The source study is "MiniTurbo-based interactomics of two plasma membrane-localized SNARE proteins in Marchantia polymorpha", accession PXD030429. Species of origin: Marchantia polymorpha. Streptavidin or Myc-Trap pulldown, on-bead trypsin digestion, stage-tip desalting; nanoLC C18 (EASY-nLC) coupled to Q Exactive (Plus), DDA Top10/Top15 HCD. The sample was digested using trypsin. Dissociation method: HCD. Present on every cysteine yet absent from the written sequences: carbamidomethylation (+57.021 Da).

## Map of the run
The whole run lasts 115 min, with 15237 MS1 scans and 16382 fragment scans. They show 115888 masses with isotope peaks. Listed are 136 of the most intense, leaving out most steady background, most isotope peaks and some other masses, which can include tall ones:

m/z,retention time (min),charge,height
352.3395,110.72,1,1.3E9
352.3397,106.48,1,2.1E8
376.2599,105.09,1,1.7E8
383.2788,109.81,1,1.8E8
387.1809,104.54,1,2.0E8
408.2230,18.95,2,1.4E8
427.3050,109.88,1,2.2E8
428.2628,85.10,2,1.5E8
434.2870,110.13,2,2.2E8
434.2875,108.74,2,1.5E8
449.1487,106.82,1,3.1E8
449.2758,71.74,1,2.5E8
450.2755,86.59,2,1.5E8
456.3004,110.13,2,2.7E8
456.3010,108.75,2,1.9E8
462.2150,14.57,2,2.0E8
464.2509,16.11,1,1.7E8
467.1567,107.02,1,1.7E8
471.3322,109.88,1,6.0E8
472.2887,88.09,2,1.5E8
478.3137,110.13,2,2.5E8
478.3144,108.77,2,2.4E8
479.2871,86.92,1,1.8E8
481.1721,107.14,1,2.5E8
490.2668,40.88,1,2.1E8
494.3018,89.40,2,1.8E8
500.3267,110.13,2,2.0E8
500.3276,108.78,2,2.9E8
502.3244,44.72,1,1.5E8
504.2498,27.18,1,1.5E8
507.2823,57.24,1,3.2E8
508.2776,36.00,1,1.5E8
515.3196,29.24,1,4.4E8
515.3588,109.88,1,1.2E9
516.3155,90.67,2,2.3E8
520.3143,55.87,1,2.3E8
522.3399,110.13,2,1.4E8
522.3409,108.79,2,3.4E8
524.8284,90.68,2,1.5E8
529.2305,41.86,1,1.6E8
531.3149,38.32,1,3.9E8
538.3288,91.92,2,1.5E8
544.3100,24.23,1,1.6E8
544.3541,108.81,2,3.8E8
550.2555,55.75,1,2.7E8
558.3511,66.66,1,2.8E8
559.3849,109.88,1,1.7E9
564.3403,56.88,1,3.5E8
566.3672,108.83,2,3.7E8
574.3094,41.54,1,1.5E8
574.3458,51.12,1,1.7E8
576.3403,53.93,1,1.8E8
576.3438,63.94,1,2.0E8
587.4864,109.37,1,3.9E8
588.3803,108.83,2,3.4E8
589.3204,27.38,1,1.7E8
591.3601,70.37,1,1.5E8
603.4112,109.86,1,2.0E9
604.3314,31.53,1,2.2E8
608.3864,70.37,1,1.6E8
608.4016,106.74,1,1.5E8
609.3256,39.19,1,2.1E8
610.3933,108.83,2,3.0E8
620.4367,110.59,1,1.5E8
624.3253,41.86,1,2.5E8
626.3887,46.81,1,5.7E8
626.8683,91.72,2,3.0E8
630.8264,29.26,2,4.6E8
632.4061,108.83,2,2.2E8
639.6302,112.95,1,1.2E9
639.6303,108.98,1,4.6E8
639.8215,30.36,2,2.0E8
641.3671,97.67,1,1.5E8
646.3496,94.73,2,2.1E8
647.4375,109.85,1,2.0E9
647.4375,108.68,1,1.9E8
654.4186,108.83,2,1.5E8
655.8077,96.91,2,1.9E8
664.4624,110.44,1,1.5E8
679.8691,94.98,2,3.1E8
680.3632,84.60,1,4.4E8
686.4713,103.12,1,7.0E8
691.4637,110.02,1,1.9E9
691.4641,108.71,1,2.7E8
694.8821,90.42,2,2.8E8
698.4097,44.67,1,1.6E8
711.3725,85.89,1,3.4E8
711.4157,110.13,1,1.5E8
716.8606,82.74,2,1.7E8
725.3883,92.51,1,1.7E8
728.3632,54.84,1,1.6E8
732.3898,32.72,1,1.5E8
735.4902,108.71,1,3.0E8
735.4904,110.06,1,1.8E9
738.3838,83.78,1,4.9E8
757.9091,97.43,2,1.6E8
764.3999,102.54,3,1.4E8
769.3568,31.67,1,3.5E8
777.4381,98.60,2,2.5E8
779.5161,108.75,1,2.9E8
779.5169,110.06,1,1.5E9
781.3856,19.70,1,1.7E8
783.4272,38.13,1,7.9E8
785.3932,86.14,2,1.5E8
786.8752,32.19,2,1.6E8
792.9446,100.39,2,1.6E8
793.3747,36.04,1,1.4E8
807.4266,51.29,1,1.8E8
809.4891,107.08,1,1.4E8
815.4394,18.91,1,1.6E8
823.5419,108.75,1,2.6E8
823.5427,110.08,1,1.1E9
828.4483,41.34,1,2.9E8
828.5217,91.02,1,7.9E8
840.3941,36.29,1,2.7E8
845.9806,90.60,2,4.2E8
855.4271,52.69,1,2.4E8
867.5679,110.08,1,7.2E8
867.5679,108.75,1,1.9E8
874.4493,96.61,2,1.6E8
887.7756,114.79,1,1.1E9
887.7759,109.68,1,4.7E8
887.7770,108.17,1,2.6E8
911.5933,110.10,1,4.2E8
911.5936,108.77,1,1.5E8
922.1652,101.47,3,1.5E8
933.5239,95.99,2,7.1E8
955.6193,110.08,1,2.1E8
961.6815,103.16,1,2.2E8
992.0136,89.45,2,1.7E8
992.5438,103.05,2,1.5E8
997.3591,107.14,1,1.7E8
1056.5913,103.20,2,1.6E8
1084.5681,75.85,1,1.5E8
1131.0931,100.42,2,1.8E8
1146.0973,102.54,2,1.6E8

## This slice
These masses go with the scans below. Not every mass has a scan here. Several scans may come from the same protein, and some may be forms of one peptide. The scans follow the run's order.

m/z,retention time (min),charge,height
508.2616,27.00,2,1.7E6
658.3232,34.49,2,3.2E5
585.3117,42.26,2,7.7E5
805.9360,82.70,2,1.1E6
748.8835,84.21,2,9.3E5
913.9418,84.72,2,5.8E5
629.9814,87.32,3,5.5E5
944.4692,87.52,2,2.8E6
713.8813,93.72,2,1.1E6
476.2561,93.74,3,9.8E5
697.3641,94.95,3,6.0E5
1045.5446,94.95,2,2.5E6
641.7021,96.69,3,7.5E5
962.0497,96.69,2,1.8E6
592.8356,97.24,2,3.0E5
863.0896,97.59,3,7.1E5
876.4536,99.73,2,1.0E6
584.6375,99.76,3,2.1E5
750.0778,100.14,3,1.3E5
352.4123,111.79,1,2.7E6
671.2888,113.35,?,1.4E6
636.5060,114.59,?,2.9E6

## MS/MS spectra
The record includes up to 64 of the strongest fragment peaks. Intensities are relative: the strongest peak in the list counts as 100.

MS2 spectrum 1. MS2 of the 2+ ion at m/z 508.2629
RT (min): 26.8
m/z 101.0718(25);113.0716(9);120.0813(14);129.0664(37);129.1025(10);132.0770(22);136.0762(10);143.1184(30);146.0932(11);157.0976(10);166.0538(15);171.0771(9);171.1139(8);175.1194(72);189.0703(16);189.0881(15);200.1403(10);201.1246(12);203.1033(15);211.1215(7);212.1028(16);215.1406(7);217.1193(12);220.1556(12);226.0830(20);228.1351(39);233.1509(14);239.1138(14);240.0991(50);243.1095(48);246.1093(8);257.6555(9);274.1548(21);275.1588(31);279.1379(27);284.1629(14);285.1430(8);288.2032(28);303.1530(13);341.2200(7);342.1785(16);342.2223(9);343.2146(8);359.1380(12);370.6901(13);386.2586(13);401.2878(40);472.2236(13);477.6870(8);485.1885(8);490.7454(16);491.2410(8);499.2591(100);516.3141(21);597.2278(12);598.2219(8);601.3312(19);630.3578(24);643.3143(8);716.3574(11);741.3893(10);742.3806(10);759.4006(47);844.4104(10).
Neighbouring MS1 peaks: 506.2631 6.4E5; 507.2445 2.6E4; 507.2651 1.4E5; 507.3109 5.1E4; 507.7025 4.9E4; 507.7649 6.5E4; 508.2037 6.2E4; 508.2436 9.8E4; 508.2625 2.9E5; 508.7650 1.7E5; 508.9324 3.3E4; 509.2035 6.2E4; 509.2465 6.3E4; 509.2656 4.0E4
Proposed peptide: QQENDLIR
Reliability: almost certain
Interpreted peaks:
101.0718 a1+
175.1194 y1+
239.1138 b2-H2O+
240.0991 b2-NH3+
288.2032 y2+
401.2878 y3+
499.2591 precursor-H2O++
516.3141 y4+
597.2278 b5-H2O+
630.3578 y5+
741.3893 y6-H2O+
742.3806 y6-NH3+
759.4006 y6+

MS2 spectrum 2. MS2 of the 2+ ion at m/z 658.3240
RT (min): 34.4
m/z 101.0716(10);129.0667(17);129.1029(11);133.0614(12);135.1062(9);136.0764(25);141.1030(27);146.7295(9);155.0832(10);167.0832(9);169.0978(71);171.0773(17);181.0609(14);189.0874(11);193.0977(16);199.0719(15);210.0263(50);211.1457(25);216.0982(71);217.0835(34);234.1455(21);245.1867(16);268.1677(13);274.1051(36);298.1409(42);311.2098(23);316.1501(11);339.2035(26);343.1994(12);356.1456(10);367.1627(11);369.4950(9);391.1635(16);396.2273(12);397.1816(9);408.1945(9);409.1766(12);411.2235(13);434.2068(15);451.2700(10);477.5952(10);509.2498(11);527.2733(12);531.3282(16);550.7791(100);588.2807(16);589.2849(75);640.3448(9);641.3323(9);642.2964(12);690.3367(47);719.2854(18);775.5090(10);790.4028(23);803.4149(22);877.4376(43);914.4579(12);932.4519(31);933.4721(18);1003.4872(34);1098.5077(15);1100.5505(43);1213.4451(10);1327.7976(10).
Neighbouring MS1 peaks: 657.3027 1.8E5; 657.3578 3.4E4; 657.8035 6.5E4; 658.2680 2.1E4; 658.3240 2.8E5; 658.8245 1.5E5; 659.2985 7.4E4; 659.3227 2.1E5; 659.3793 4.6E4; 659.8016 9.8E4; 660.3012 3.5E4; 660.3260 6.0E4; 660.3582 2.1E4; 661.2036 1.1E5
Proposed peptide: TNPAELTPEESK
Reliability: almost certain
Interpreted peaks:
129.1029 y1-H2O+
199.0719 b2-NH3+
216.0982 b2+
234.1455 y2+
298.1409 int. PAE
356.1456 int. PEE
367.1627 b4-NH3+
411.2235 int. PAEL
550.7791 y10++
589.2849 y5+
690.3367 y6+
803.4149 y7+
914.4579 y8-H2O+
932.4519 y8+
1100.5505 y10+

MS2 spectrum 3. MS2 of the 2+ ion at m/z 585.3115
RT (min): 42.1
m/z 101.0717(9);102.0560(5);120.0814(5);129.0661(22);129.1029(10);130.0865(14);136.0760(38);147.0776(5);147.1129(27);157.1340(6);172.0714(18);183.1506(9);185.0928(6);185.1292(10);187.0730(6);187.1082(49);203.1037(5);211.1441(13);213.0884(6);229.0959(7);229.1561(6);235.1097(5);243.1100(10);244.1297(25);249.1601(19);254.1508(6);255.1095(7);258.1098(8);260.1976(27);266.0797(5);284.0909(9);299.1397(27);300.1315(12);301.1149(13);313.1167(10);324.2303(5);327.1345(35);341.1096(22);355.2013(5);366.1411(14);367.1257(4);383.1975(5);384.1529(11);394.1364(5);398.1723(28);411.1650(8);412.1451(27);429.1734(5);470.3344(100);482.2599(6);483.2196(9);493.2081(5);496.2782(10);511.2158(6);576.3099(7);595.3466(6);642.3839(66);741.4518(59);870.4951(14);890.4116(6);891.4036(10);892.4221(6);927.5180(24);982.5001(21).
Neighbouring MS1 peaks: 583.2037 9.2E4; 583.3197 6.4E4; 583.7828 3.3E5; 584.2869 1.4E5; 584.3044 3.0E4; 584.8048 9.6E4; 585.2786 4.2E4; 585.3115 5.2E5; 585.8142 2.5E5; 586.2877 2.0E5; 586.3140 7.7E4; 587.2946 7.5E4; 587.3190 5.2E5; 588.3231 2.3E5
Proposed peptide: AGNGEVGDPIIK
Reliability: almost certain
Interpreted peaks:
101.0717 a2+
102.0560 E immonium
129.0661 b2+
129.1029 y1-H2O+
130.0865 y1-NH3+
147.1129 y1+
172.0714 int. GN
183.1506 int. PI-CO
185.0928 int. DP-CO
187.0730 int. GE
211.1441 int. PI
213.0884 int. DP
229.0959 int. GNG
243.1100 b3+
260.1976 y2+
300.1315 b4+
301.1149 int. NGE
324.2303 int. PII
411.1650 b5-H2O+
412.1451 b5-NH3+
429.1734 b5+
470.3344 y4+
511.2158 b6-NH3+
576.3099 precursor-H2O++
642.3839 y6+
741.4518 y7+
870.4951 y8+
892.4221 b10-H2O+
927.5180 y9+

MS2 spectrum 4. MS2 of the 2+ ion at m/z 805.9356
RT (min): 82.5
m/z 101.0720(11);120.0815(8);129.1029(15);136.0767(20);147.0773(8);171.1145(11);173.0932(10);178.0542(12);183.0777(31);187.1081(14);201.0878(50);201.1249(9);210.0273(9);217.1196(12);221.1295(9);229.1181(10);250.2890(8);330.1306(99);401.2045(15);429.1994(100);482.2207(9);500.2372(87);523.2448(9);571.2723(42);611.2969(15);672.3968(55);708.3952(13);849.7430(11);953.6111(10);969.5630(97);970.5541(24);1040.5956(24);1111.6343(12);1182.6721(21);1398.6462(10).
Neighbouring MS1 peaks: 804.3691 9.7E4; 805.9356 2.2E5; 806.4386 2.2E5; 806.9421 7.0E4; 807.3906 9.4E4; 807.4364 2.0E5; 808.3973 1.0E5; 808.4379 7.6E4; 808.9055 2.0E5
Proposed peptide: [Acetyl]-SAEVAAAPTVPESVLK
Reliability: highly likely
Interpreted peaks:
129.1029 y1-H2O+
171.1145 int. VA
173.0932 a2+
183.0777 b2-H2O+
187.1081 int. SV
201.0878 b2+
201.1249 int. TV
229.1181 int. EV
330.1306 b3+
401.2045 a4+
429.1994 b4+
482.2207 b5-H2O+
500.2372 b5+
571.2723 b6+
672.3968 y6+
969.5630 y9+
1040.5956 y10+
1111.6343 y11+
1182.6721 y12+

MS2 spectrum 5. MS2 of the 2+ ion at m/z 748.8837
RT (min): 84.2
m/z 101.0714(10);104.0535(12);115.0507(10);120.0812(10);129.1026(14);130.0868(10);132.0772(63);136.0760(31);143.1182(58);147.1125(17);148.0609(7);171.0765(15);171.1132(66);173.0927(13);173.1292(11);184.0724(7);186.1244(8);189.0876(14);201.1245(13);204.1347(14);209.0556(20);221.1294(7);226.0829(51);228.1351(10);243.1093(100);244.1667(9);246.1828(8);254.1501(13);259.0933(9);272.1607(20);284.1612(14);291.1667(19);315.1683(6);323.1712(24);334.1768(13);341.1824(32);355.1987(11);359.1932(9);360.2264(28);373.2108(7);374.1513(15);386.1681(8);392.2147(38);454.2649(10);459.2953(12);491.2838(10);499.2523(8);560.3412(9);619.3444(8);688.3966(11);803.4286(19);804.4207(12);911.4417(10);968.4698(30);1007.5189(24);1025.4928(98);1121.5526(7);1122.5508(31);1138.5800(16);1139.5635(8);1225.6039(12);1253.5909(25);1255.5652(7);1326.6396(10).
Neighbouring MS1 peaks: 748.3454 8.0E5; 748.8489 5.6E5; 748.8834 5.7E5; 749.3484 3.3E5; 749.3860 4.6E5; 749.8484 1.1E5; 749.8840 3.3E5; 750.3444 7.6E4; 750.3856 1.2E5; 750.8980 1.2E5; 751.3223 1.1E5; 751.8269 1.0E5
Proposed peptide: AVTSLGGYEQVTSGK
Reliability: almost certain
Interpreted peaks:
101.0714 Q immonium
115.0507 int. GG
129.1026 y1-H2O+
130.0868 y1-NH3+
136.0760 Y immonium
143.1182 a2+
147.1125 y1+
171.0765 int. TS-H2O
171.1132 b2+
173.1292 int. VT-CO
186.1244 y2-H2O+
189.0876 int. TS
201.1245 int. VT
204.1347 y2+
228.1351 int. QV
244.1667 a3+
254.1501 b3-H2O+
272.1607 b3+
291.1667 y3+
315.1683 int. SLGG
341.1824 b4-H2O+
359.1932 b4+
392.2147 y4+
454.2649 b5-H2O+
491.2838 y5+
619.3444 y6+
911.4417 y8+
968.4698 y9+
1025.4928 y10+
1121.5526 y11-NH3+
1138.5800 y11+
1225.6039 y12+

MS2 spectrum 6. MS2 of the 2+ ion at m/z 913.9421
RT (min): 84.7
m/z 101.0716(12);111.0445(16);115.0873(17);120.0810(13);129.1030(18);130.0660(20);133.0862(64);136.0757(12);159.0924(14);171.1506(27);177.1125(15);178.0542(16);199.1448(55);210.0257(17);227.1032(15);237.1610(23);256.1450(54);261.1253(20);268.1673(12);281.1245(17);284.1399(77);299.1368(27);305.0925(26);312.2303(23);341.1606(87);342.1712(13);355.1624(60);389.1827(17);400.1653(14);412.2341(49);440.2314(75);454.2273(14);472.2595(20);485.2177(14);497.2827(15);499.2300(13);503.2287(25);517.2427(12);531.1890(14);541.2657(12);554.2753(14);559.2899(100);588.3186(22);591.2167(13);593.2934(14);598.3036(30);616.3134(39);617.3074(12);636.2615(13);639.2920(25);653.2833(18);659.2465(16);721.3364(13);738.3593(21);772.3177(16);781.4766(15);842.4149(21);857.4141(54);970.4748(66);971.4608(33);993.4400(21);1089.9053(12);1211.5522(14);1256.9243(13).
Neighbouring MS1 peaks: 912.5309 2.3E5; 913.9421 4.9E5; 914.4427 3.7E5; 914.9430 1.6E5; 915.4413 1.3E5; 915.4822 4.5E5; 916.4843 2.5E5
Proposed peptide: VVICGSPEQPSNPWGVT
Reliability: highly likely
Interpreted peaks:
101.0716 Q immonium
159.0924 W immonium
171.1506 a2+
199.1448 b2+
281.1245 int. PSN-H2O
299.1368 int. PSN
305.0925 int. CGS
312.2303 b3+
341.1606 int. PWG
355.1624 int. PEQ
440.2314 int. PWGV
472.2595 b4+
485.2177 int. SNPW
559.2899 y5+
588.3186 a6+
598.3036 b6-H2O+
616.3134 b6+
639.2920 int. PSNPWG
842.4149 b8+
857.4141 y8+
970.4748 b9+
1211.5522 y11+

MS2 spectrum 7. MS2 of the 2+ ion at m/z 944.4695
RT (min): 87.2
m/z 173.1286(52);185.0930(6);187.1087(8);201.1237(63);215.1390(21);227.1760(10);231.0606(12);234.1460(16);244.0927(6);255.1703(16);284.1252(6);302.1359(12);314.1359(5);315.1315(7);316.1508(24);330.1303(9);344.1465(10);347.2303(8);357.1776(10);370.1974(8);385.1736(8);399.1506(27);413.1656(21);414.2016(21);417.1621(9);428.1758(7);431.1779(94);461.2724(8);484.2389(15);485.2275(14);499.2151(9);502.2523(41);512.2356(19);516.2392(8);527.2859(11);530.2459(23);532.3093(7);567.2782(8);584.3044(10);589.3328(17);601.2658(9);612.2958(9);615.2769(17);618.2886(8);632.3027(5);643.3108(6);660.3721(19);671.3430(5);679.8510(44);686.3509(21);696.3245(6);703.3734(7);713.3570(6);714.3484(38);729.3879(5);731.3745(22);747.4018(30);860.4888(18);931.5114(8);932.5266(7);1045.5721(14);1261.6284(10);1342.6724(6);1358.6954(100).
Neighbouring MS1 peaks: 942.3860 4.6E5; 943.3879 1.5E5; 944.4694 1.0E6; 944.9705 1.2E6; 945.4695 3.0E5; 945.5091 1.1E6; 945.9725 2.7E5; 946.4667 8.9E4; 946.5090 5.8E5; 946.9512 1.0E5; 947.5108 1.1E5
Proposed peptide: SLDDVPSENALSAGANISK
Reliability: almost certain
Interpreted peaks:
173.1286 a2+
185.0930 int. PS
201.1237 b2+
231.0606 int. DD
234.1460 y2+
244.0927 int. EN
314.1359 int. PSE
315.1315 int. ENA
316.1508 b3+
330.1303 int. DDV
344.1465 int. LDD
347.2303 y3+
413.1656 b4-H2O+
428.1758 int. PSEN
431.1779 b4+
461.2724 y4+
499.2151 int. PSENA
502.2523 a5+
512.2356 b5-H2O+
530.2459 b5+
532.3093 y5+
589.3328 y6+
612.2958 int. PSENAL
660.3721 y7+
671.3430 y14-NH3++
679.8510 y14++
696.3245 b7-H2O+
729.3879 y15++
747.4018 y8+
860.4888 y9+
931.5114 y10+
1045.5721 y11+
1261.6284 y13+
1358.6954 y14+

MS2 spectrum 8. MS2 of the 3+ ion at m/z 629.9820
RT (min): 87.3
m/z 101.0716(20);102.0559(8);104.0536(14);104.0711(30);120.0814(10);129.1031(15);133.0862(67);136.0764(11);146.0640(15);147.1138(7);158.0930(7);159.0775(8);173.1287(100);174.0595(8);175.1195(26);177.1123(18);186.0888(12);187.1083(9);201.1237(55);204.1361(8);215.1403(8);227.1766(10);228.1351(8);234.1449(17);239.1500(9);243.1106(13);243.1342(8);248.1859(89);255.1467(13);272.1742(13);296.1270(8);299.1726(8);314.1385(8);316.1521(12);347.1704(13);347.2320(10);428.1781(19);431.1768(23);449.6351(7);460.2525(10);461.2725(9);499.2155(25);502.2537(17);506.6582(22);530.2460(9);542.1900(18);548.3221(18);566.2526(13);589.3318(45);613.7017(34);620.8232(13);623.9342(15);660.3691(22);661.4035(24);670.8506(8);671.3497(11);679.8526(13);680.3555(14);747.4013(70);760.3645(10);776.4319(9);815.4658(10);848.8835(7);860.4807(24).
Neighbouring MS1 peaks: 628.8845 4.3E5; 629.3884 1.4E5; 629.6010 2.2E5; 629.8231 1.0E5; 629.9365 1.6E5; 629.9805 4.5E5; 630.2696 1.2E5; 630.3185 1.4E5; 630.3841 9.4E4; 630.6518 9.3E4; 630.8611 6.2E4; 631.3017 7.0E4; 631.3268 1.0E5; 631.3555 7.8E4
Same neutral mass as scan 7, in a different charge state and at about the same time. Recurring here: scan 7's y2+, y3+, y4+, y6+, y7+, y8+, y9+ and y14++.
Proposed peptide: SLDDVPSENALSAGANISK
Reliability: almost certain
Interpreted peaks:
102.0559 E immonium
129.1031 y1-H2O+
147.1138 y1+
173.1287 a2+
201.1237 b2+
234.1449 y2+
243.1106 int. GAN
299.1726 int. NAL
316.1521 b3+
347.2320 y3+
428.1781 int. PSEN
431.1768 b4+
461.2725 y4+
499.2155 int. PSENA
502.2537 a5+
530.2460 b5+
589.3318 y6+
660.3691 y7+
670.8506 y14-H2O++
671.3497 y14-H2O++ isotope
679.8526 y14++
680.3555 y14++ isotope
747.4013 y8+
860.4807 y9+

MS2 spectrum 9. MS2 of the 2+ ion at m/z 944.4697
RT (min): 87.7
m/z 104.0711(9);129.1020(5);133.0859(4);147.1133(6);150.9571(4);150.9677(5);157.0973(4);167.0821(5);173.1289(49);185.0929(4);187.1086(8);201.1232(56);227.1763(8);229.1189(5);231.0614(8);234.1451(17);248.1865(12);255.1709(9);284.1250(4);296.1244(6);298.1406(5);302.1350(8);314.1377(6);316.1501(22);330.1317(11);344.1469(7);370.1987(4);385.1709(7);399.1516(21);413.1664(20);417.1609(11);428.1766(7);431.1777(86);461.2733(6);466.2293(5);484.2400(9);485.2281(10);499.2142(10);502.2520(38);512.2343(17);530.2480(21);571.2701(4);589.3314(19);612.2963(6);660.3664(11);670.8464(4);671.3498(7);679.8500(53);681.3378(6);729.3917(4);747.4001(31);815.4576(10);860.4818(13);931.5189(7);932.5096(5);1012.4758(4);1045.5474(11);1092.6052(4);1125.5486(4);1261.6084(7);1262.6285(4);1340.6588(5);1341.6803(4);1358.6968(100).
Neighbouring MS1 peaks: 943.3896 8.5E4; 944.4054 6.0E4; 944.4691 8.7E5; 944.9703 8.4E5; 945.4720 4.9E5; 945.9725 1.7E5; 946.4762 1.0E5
The same precursor as scan 7. Shared peaks include that scan's y6+, y7+, y8+, y9+, y10+, y14+, y14++ and y15++.
Proposed peptide: SLDDVPSENALSAGANISK
Reliability: almost certain
Interpreted peaks:
129.1020 y1-H2O+
147.1133 y1+
157.0973 int. PS-CO
167.0821 int. PS-H2O
173.1289 a2+
185.0929 int. PS
201.1232 b2+
229.1189 int. LD
231.0614 int. DD
234.1451 y2+
296.1244 int. PSE-H2O
298.1406 b3-H2O+
314.1377 int. PSE
316.1501 b3+
330.1317 int. DDV
344.1469 int. LDD
413.1664 b4-H2O+
428.1766 int. PSEN
431.1777 b4+
461.2733 y4+
499.2142 int. PSENA
502.2520 a5+
512.2343 b5-H2O+
530.2480 b5+
589.3314 y6+
612.2963 int. PSENAL
660.3664 y7+
670.8464 y14-H2O++
671.3498 y14-H2O++ isotope
679.8500 y14++
729.3917 y15++
747.4001 y8+
860.4818 y9+
931.5189 y10+
1341.6803 y14-NH3+
1358.6968 y14+

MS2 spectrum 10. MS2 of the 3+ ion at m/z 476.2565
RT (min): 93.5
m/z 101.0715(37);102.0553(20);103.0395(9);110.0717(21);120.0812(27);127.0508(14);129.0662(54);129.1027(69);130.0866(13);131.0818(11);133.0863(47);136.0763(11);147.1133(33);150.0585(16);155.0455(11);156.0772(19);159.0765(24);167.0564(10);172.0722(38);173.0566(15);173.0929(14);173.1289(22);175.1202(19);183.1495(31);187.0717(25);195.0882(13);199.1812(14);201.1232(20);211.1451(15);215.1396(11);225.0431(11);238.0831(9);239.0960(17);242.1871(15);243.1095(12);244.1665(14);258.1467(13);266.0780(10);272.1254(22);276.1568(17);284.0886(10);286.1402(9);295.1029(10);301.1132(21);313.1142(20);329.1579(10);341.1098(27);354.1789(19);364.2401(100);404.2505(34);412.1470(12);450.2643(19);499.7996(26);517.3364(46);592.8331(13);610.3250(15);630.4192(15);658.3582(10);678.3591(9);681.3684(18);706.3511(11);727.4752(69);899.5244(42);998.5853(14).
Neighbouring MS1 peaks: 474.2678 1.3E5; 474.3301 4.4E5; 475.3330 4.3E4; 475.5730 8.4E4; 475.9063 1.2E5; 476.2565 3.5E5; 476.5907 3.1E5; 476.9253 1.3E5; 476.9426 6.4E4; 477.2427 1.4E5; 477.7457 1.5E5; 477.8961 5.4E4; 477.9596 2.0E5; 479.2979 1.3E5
Compared with scan 3, the neutral mass is about 257.14 Da heavier. Recurring here: that scan's b2+, b3+ and y1+. Shifted by that mass: that scan's y2+ to 517.3364 (y4+ here), y4+ to 727.4752 (y6+ here), y6+ to 899.5244 (y8+ here), y7+ to 998.5853 (y9+ here).
Proposed peptide: AGNGEVGDPIIKEK
Reliability: almost certain
Interpreted peaks:
101.0715 a2+
102.0553 E immonium
129.0662 b2+
129.1027 y1-H2O+
130.0866 y1-NH3+
147.1133 y1+
159.0765 int. GE-CO
172.0722 int. GN
173.0566 int. GD
183.1495 int. PI-CO
187.0717 int. GE
211.1451 int. PI
242.1871 int. IK
243.1095 b3+
258.1467 y2-H2O+
272.1254 int. VGD
276.1568 y2+
286.1402 int. GEV
301.1132 int. NGE
364.2401 y6++
404.2505 y3+
412.1470 b5-NH3+
450.2643 y8++
499.7996 y9++
517.3364 y4+
592.8331 y11++
630.4192 y5+
678.3591 y13++
727.4752 y6+
899.5244 y8+
998.5853 y9+

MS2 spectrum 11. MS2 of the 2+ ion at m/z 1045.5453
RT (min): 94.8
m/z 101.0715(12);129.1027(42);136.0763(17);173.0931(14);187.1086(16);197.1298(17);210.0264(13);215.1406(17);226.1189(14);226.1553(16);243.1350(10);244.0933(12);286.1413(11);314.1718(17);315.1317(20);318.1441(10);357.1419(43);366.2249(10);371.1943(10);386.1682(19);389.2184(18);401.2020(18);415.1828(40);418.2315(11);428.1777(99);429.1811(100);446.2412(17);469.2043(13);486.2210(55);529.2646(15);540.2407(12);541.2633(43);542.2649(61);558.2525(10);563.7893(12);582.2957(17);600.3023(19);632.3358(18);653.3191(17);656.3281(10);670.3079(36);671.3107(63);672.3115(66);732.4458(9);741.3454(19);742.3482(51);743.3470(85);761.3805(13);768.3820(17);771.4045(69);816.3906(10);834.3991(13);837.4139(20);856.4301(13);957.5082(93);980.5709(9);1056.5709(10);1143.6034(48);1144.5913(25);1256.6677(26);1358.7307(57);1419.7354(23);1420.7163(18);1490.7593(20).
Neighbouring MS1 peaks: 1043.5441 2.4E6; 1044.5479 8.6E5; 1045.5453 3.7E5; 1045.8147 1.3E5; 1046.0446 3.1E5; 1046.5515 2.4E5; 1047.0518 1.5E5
Proposed peptide: LTADQAAYISVPVEGPYKPA
Reliability: almost certain
Interpreted peaks:
101.0715 Q immonium
136.0763 Y immonium
187.1086 y2+
197.1298 b2-H2O+
215.1406 b2+
286.1413 int. VEG
315.1317 int. ADQ
318.1441 int. GPY
386.1682 int. ADQA
389.2184 int. PYK
401.2020 b4+
446.2412 int. GPYK
529.2646 b5+
563.7893 y11-NH3++
582.2957 b6-H2O+
600.3023 b6+
632.3358 y6+
653.3191 b7-H2O+
761.3805 y7+
816.3906 b8-H2O+
834.3991 b8+
957.5082 y9+
1056.5709 y10+
1143.6034 y11+
1256.6677 y12+
1419.7354 y13+
1490.7593 y14+

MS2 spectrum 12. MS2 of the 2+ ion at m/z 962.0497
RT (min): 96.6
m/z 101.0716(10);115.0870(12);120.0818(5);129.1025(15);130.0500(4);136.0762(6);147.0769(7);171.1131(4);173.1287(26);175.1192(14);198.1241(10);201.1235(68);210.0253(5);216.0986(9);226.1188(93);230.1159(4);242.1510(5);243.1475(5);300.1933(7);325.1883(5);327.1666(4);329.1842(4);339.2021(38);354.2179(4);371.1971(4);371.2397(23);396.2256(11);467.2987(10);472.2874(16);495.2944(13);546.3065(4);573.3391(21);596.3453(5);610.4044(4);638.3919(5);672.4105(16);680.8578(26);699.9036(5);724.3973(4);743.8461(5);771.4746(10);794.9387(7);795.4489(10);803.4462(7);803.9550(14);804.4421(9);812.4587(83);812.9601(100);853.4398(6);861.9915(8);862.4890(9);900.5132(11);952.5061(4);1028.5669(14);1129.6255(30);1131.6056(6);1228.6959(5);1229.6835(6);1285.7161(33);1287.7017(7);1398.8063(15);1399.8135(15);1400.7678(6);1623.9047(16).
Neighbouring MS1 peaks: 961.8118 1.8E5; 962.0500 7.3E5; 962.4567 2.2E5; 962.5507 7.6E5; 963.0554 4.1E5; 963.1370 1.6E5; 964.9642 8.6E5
Proposed peptide: SIVPQLGVTQEVVTTPVR
Reliability: almost certain
Interpreted peaks:
101.0716 Q immonium
171.1131 int. LG
173.1287 a2+
175.1192 y1+
198.1241 int. PQ-CO
201.1235 b2+
226.1188 int. PQ
230.1159 int. TQ
242.1510 int. QL
300.1933 b3+
325.1883 int. VPQ
329.1842 int. VTQ
339.2021 int. PQL
354.2179 y3-NH3+
371.2397 y3+
396.2256 int. PQLG
472.2874 y4+
495.2944 int. PQLGV
573.3391 y5+
596.3453 int. PQLGVT
638.3919 b6+
672.4105 y6+
699.9036 y13++
771.4746 y7+
803.4462 y15-H2O++
803.9550 y15-NH3++
812.4587 y15++
812.9601 y15++ isotope
861.9915 y16++
862.4890 y16++ isotope
900.5132 y8+
1028.5669 y9+
1129.6255 y10+
1228.6959 y11+
1285.7161 y12+
1398.8063 y13+
1399.8135 y13+ isotope
1623.9047 y15+

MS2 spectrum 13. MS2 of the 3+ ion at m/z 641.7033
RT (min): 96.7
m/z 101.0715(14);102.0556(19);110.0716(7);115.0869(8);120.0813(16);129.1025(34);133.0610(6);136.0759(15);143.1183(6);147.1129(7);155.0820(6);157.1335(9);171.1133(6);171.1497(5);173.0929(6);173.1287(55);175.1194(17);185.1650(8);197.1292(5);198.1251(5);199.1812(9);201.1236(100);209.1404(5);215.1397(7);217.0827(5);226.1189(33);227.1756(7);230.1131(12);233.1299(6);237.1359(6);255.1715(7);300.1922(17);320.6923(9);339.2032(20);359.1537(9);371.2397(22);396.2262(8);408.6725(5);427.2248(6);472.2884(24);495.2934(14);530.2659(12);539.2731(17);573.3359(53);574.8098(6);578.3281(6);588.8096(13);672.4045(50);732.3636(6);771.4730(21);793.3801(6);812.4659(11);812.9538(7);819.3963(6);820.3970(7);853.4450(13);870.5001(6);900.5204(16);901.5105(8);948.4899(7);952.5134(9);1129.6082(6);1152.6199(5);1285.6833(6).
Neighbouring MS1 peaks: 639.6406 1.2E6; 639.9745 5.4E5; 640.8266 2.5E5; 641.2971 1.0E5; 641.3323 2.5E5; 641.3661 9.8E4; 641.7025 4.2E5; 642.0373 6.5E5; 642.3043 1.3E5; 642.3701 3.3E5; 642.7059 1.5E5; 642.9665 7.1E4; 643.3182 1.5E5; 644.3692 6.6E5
The same neutral mass as scan 12, at another charge and at about the same time. Recurring here: scan 12's b3+, y1+, y3+, y4+, y5+, y6+, y7+ and y8+.
Proposed peptide: SIVPQLGVTQEVVTTPVR
Reliability: almost certain
Interpreted peaks:
101.0715 Q immonium
102.0556 E immonium
143.1183 int. LG-CO
171.1133 int. LG
173.1287 a2+
175.1194 y1+
197.1292 int. VP
198.1251 int. PQ-CO
201.1236 b2+
226.1189 int. PQ
230.1131 int. TQ
300.1922 b3+
339.2032 int. PQL
359.1537 int. TQE
371.2397 y3+
396.2262 int. PQLG
472.2884 y4+
495.2934 int. PQLGV
573.3359 y5+
672.4045 y6+
771.4730 y7+
900.5204 y8+
1152.6199 b11+

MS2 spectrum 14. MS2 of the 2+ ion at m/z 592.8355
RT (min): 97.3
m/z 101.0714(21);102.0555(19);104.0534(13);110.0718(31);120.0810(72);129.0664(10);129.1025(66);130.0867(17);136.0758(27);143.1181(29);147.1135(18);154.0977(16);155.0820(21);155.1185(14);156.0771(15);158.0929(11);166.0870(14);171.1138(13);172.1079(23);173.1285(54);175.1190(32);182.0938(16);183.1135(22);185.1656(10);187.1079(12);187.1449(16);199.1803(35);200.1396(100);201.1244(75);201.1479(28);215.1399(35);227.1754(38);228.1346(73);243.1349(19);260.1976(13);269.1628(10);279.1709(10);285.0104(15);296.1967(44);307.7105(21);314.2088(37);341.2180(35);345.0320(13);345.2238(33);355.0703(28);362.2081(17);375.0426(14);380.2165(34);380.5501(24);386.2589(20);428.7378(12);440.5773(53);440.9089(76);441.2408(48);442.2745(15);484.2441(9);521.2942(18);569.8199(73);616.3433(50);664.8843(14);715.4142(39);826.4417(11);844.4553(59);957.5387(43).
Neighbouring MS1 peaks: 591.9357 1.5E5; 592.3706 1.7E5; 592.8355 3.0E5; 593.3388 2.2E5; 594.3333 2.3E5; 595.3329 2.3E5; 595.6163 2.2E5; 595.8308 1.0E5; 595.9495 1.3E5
Proposed peptide: NLIEVGVDGLR
Reliability: almost certain
Interpreted peaks:
102.0555 E immonium
158.0929 y1-NH3+
175.1190 y1+
200.1396 a2+
228.1346 b2+
341.2180 b3+
345.2238 y3+
616.3433 y6+
715.4142 y7+
826.4417 y8-H2O+
844.4553 y8+
957.5387 y9+

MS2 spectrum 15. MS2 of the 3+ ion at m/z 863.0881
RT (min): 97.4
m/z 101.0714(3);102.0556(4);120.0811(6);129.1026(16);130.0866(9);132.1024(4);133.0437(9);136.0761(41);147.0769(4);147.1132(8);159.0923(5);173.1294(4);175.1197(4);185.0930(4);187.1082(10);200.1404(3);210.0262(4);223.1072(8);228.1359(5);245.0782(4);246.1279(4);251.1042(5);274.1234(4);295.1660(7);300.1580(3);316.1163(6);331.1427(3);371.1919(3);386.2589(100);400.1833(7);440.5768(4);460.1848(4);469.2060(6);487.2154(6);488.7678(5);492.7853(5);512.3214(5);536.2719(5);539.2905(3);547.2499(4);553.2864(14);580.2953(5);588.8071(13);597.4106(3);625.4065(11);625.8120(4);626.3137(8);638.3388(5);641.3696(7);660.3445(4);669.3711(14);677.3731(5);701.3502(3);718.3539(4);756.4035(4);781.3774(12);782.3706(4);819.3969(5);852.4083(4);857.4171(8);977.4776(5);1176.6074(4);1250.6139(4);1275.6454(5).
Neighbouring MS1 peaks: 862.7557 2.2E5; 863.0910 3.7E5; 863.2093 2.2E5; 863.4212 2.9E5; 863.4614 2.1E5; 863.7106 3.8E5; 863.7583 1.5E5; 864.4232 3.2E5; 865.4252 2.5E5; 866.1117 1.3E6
Proposed peptide: not identified

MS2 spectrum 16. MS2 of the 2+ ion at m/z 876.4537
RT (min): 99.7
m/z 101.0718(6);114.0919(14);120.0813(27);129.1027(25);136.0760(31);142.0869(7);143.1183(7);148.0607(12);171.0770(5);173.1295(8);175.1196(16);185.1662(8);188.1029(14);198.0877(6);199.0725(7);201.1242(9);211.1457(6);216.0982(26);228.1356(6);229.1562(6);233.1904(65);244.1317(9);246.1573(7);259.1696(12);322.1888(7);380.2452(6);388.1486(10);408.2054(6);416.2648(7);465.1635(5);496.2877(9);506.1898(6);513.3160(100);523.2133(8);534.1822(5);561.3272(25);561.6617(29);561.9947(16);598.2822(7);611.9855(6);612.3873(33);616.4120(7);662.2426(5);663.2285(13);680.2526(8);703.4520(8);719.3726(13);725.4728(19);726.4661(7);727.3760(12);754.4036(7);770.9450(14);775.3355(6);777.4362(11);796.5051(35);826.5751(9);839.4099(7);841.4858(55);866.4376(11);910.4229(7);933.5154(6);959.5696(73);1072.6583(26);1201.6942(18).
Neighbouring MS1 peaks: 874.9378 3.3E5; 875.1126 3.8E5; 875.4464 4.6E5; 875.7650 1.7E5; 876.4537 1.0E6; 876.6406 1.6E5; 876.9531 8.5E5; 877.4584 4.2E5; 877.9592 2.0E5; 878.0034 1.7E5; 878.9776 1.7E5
Proposed peptide: NTDGYEIYALVPGLAR
Reliability: almost certain
Interpreted peaks:
136.0760 Y immonium
175.1196 y1+
188.1029 a2+
198.0877 b2-H2O+
199.0725 b2-NH3+
216.0982 b2+
246.1573 y2+
388.1486 b4+
416.2648 y4+
465.1635 int. DGYE
496.2877 y5-NH3+
513.3160 y5+
534.1822 b5-NH3+
612.3873 y6+
662.2426 b6-H2O+
663.2285 b6-NH3+
680.2526 b6+
725.4728 y7+
775.3355 b7-H2O+
796.5051 y8+
959.5696 y9+
1072.6583 y10+
1201.6942 y11+

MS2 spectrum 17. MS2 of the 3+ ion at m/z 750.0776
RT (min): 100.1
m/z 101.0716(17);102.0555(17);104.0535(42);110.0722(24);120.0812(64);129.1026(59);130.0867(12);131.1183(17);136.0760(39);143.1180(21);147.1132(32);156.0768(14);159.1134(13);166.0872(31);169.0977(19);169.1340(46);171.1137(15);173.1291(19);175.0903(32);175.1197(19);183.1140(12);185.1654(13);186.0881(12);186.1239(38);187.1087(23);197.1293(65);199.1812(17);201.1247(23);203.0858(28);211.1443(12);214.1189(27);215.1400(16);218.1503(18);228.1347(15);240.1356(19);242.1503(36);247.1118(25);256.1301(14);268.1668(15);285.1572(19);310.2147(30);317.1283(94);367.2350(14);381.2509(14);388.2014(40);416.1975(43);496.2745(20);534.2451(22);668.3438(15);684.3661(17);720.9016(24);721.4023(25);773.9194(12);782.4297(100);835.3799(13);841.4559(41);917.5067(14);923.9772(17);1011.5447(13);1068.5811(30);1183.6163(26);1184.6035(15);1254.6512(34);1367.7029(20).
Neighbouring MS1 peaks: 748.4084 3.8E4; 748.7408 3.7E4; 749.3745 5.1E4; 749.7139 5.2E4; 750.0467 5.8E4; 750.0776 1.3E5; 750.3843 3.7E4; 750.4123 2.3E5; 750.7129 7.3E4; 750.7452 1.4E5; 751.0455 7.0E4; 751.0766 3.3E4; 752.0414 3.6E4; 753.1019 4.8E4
Proposed peptide: MANVVGIPVIADGGISNSGHIVK
Reliability: almost certain
Interpreted peaks:
104.0535 M immonium
110.0722 H immonium
129.1026 y1-H2O+
130.0867 y1-NH3+
147.1132 y1+
175.0903 a2+
203.0858 b2+
228.1347 int. GGI
268.1668 int. GIP
285.1572 int. ANV
310.2147 int. IPV
317.1283 b3+
367.2350 int. VGIP
381.2509 int. PVIA
388.2014 a4+
416.1975 b4+
496.2745 int. PVIAD
668.3438 b7-NH3+
684.3661 y14++
773.9194 y16-NH3++
782.4297 b8+
841.4559 y8+
1068.5811 y11+
1183.6163 y12+
1254.6512 y13+

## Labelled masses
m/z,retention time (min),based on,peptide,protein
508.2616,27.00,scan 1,QQENDLIR,Ribosomal protein L30 ferredoxin-like fold domain-containing protein (A0A176W789)
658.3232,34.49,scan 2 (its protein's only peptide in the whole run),TNPAELTPEESK,formate--tetrahydrofolate ligase (A0AAF6BZV5) (rests on one peptide)
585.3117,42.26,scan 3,AGNGEVGDPIIK,ARID domain-containing protein (A0A2R6XIB9)
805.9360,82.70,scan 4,[Acetyl]-SAEVAAAPTVPESVLK,Ribosomal protein L30 ferredoxin-like fold domain-containing protein (A0A176W789)
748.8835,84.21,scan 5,AVTSLGGYEQVTSGK,ARID domain-containing protein (A0A2R6XIB9)
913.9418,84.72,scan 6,VVICGSPEQPSNPWGVT,ARID domain-containing protein (A0A2R6XIB9)
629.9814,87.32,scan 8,SLDDVPSENALSAGANISK,ARID domain-containing protein (A0A2R6XIB9)
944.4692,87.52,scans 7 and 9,SLDDVPSENALSAGANISK,ARID domain-containing protein (A0A2R6XIB9)
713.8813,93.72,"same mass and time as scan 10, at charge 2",AGNGEVGDPIIKEK,ARID domain-containing protein (A0A2R6XIB9)
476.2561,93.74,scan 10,AGNGEVGDPIIKEK,ARID domain-containing protein (A0A2R6XIB9)
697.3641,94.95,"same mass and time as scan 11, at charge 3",LTADQAAYISVPVEGPYKPA,Adenosylhomocysteinase (A0A176W2L4)
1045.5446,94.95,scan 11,LTADQAAYISVPVEGPYKPA,Adenosylhomocysteinase (A0A176W2L4)
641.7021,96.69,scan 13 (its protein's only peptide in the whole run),SIVPQLGVTQEVVTTPVR,Fe2OG dioxygenase domain-containing protein (A0AAF6ASQ2) (rests on one peptide)
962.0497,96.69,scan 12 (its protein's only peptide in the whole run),SIVPQLGVTQEVVTTPVR,Fe2OG dioxygenase domain-containing protein (A0AAF6ASQ2) (rests on one peptide)
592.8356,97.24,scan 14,NLIEVGVDGLR,Inosine-5'-monophosphate dehydrogenase (A0A176WAX8)
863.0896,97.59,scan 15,unassigned,-
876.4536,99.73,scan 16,NTDGYEIYALVPGLAR,ARID domain-containing protein (A0A2R6XIB9)
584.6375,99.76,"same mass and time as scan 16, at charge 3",NTDGYEIYALVPGLAR,ARID domain-containing protein (A0A2R6XIB9)
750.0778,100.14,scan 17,MANVVGIPVIADGGISNSGHIVK,Inosine-5'-monophosphate dehydrogenase (A0A176WAX8)
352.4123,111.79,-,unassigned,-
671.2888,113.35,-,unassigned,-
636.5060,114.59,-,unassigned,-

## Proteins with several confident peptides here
- Scans 1 and 4: 2 peptides of Ribosomal protein L30 ferredoxin-like fold domain-containing protein (AXG93_4492s1460, A0A176W789). These scans cover residues 2-17 and 60-67 of its 245 residues.
- Scans 3, 5, 6, 7, 8, 9, 10 and 16: 6 peptides of ARID domain-containing protein (MARPO_0013s0062, A0A2R6XIB9). These scans cover residues 238-252, 356-369, 410-428, 478-493 and 506-522 of its 560 residues.
- Scans 14 and 17: 2 peptides of Inosine-5'-monophosphate dehydrogenase (AXG93_4201s1090, A0A176WAX8). These scans cover residues 307-317 and 348-370 of its 507 residues.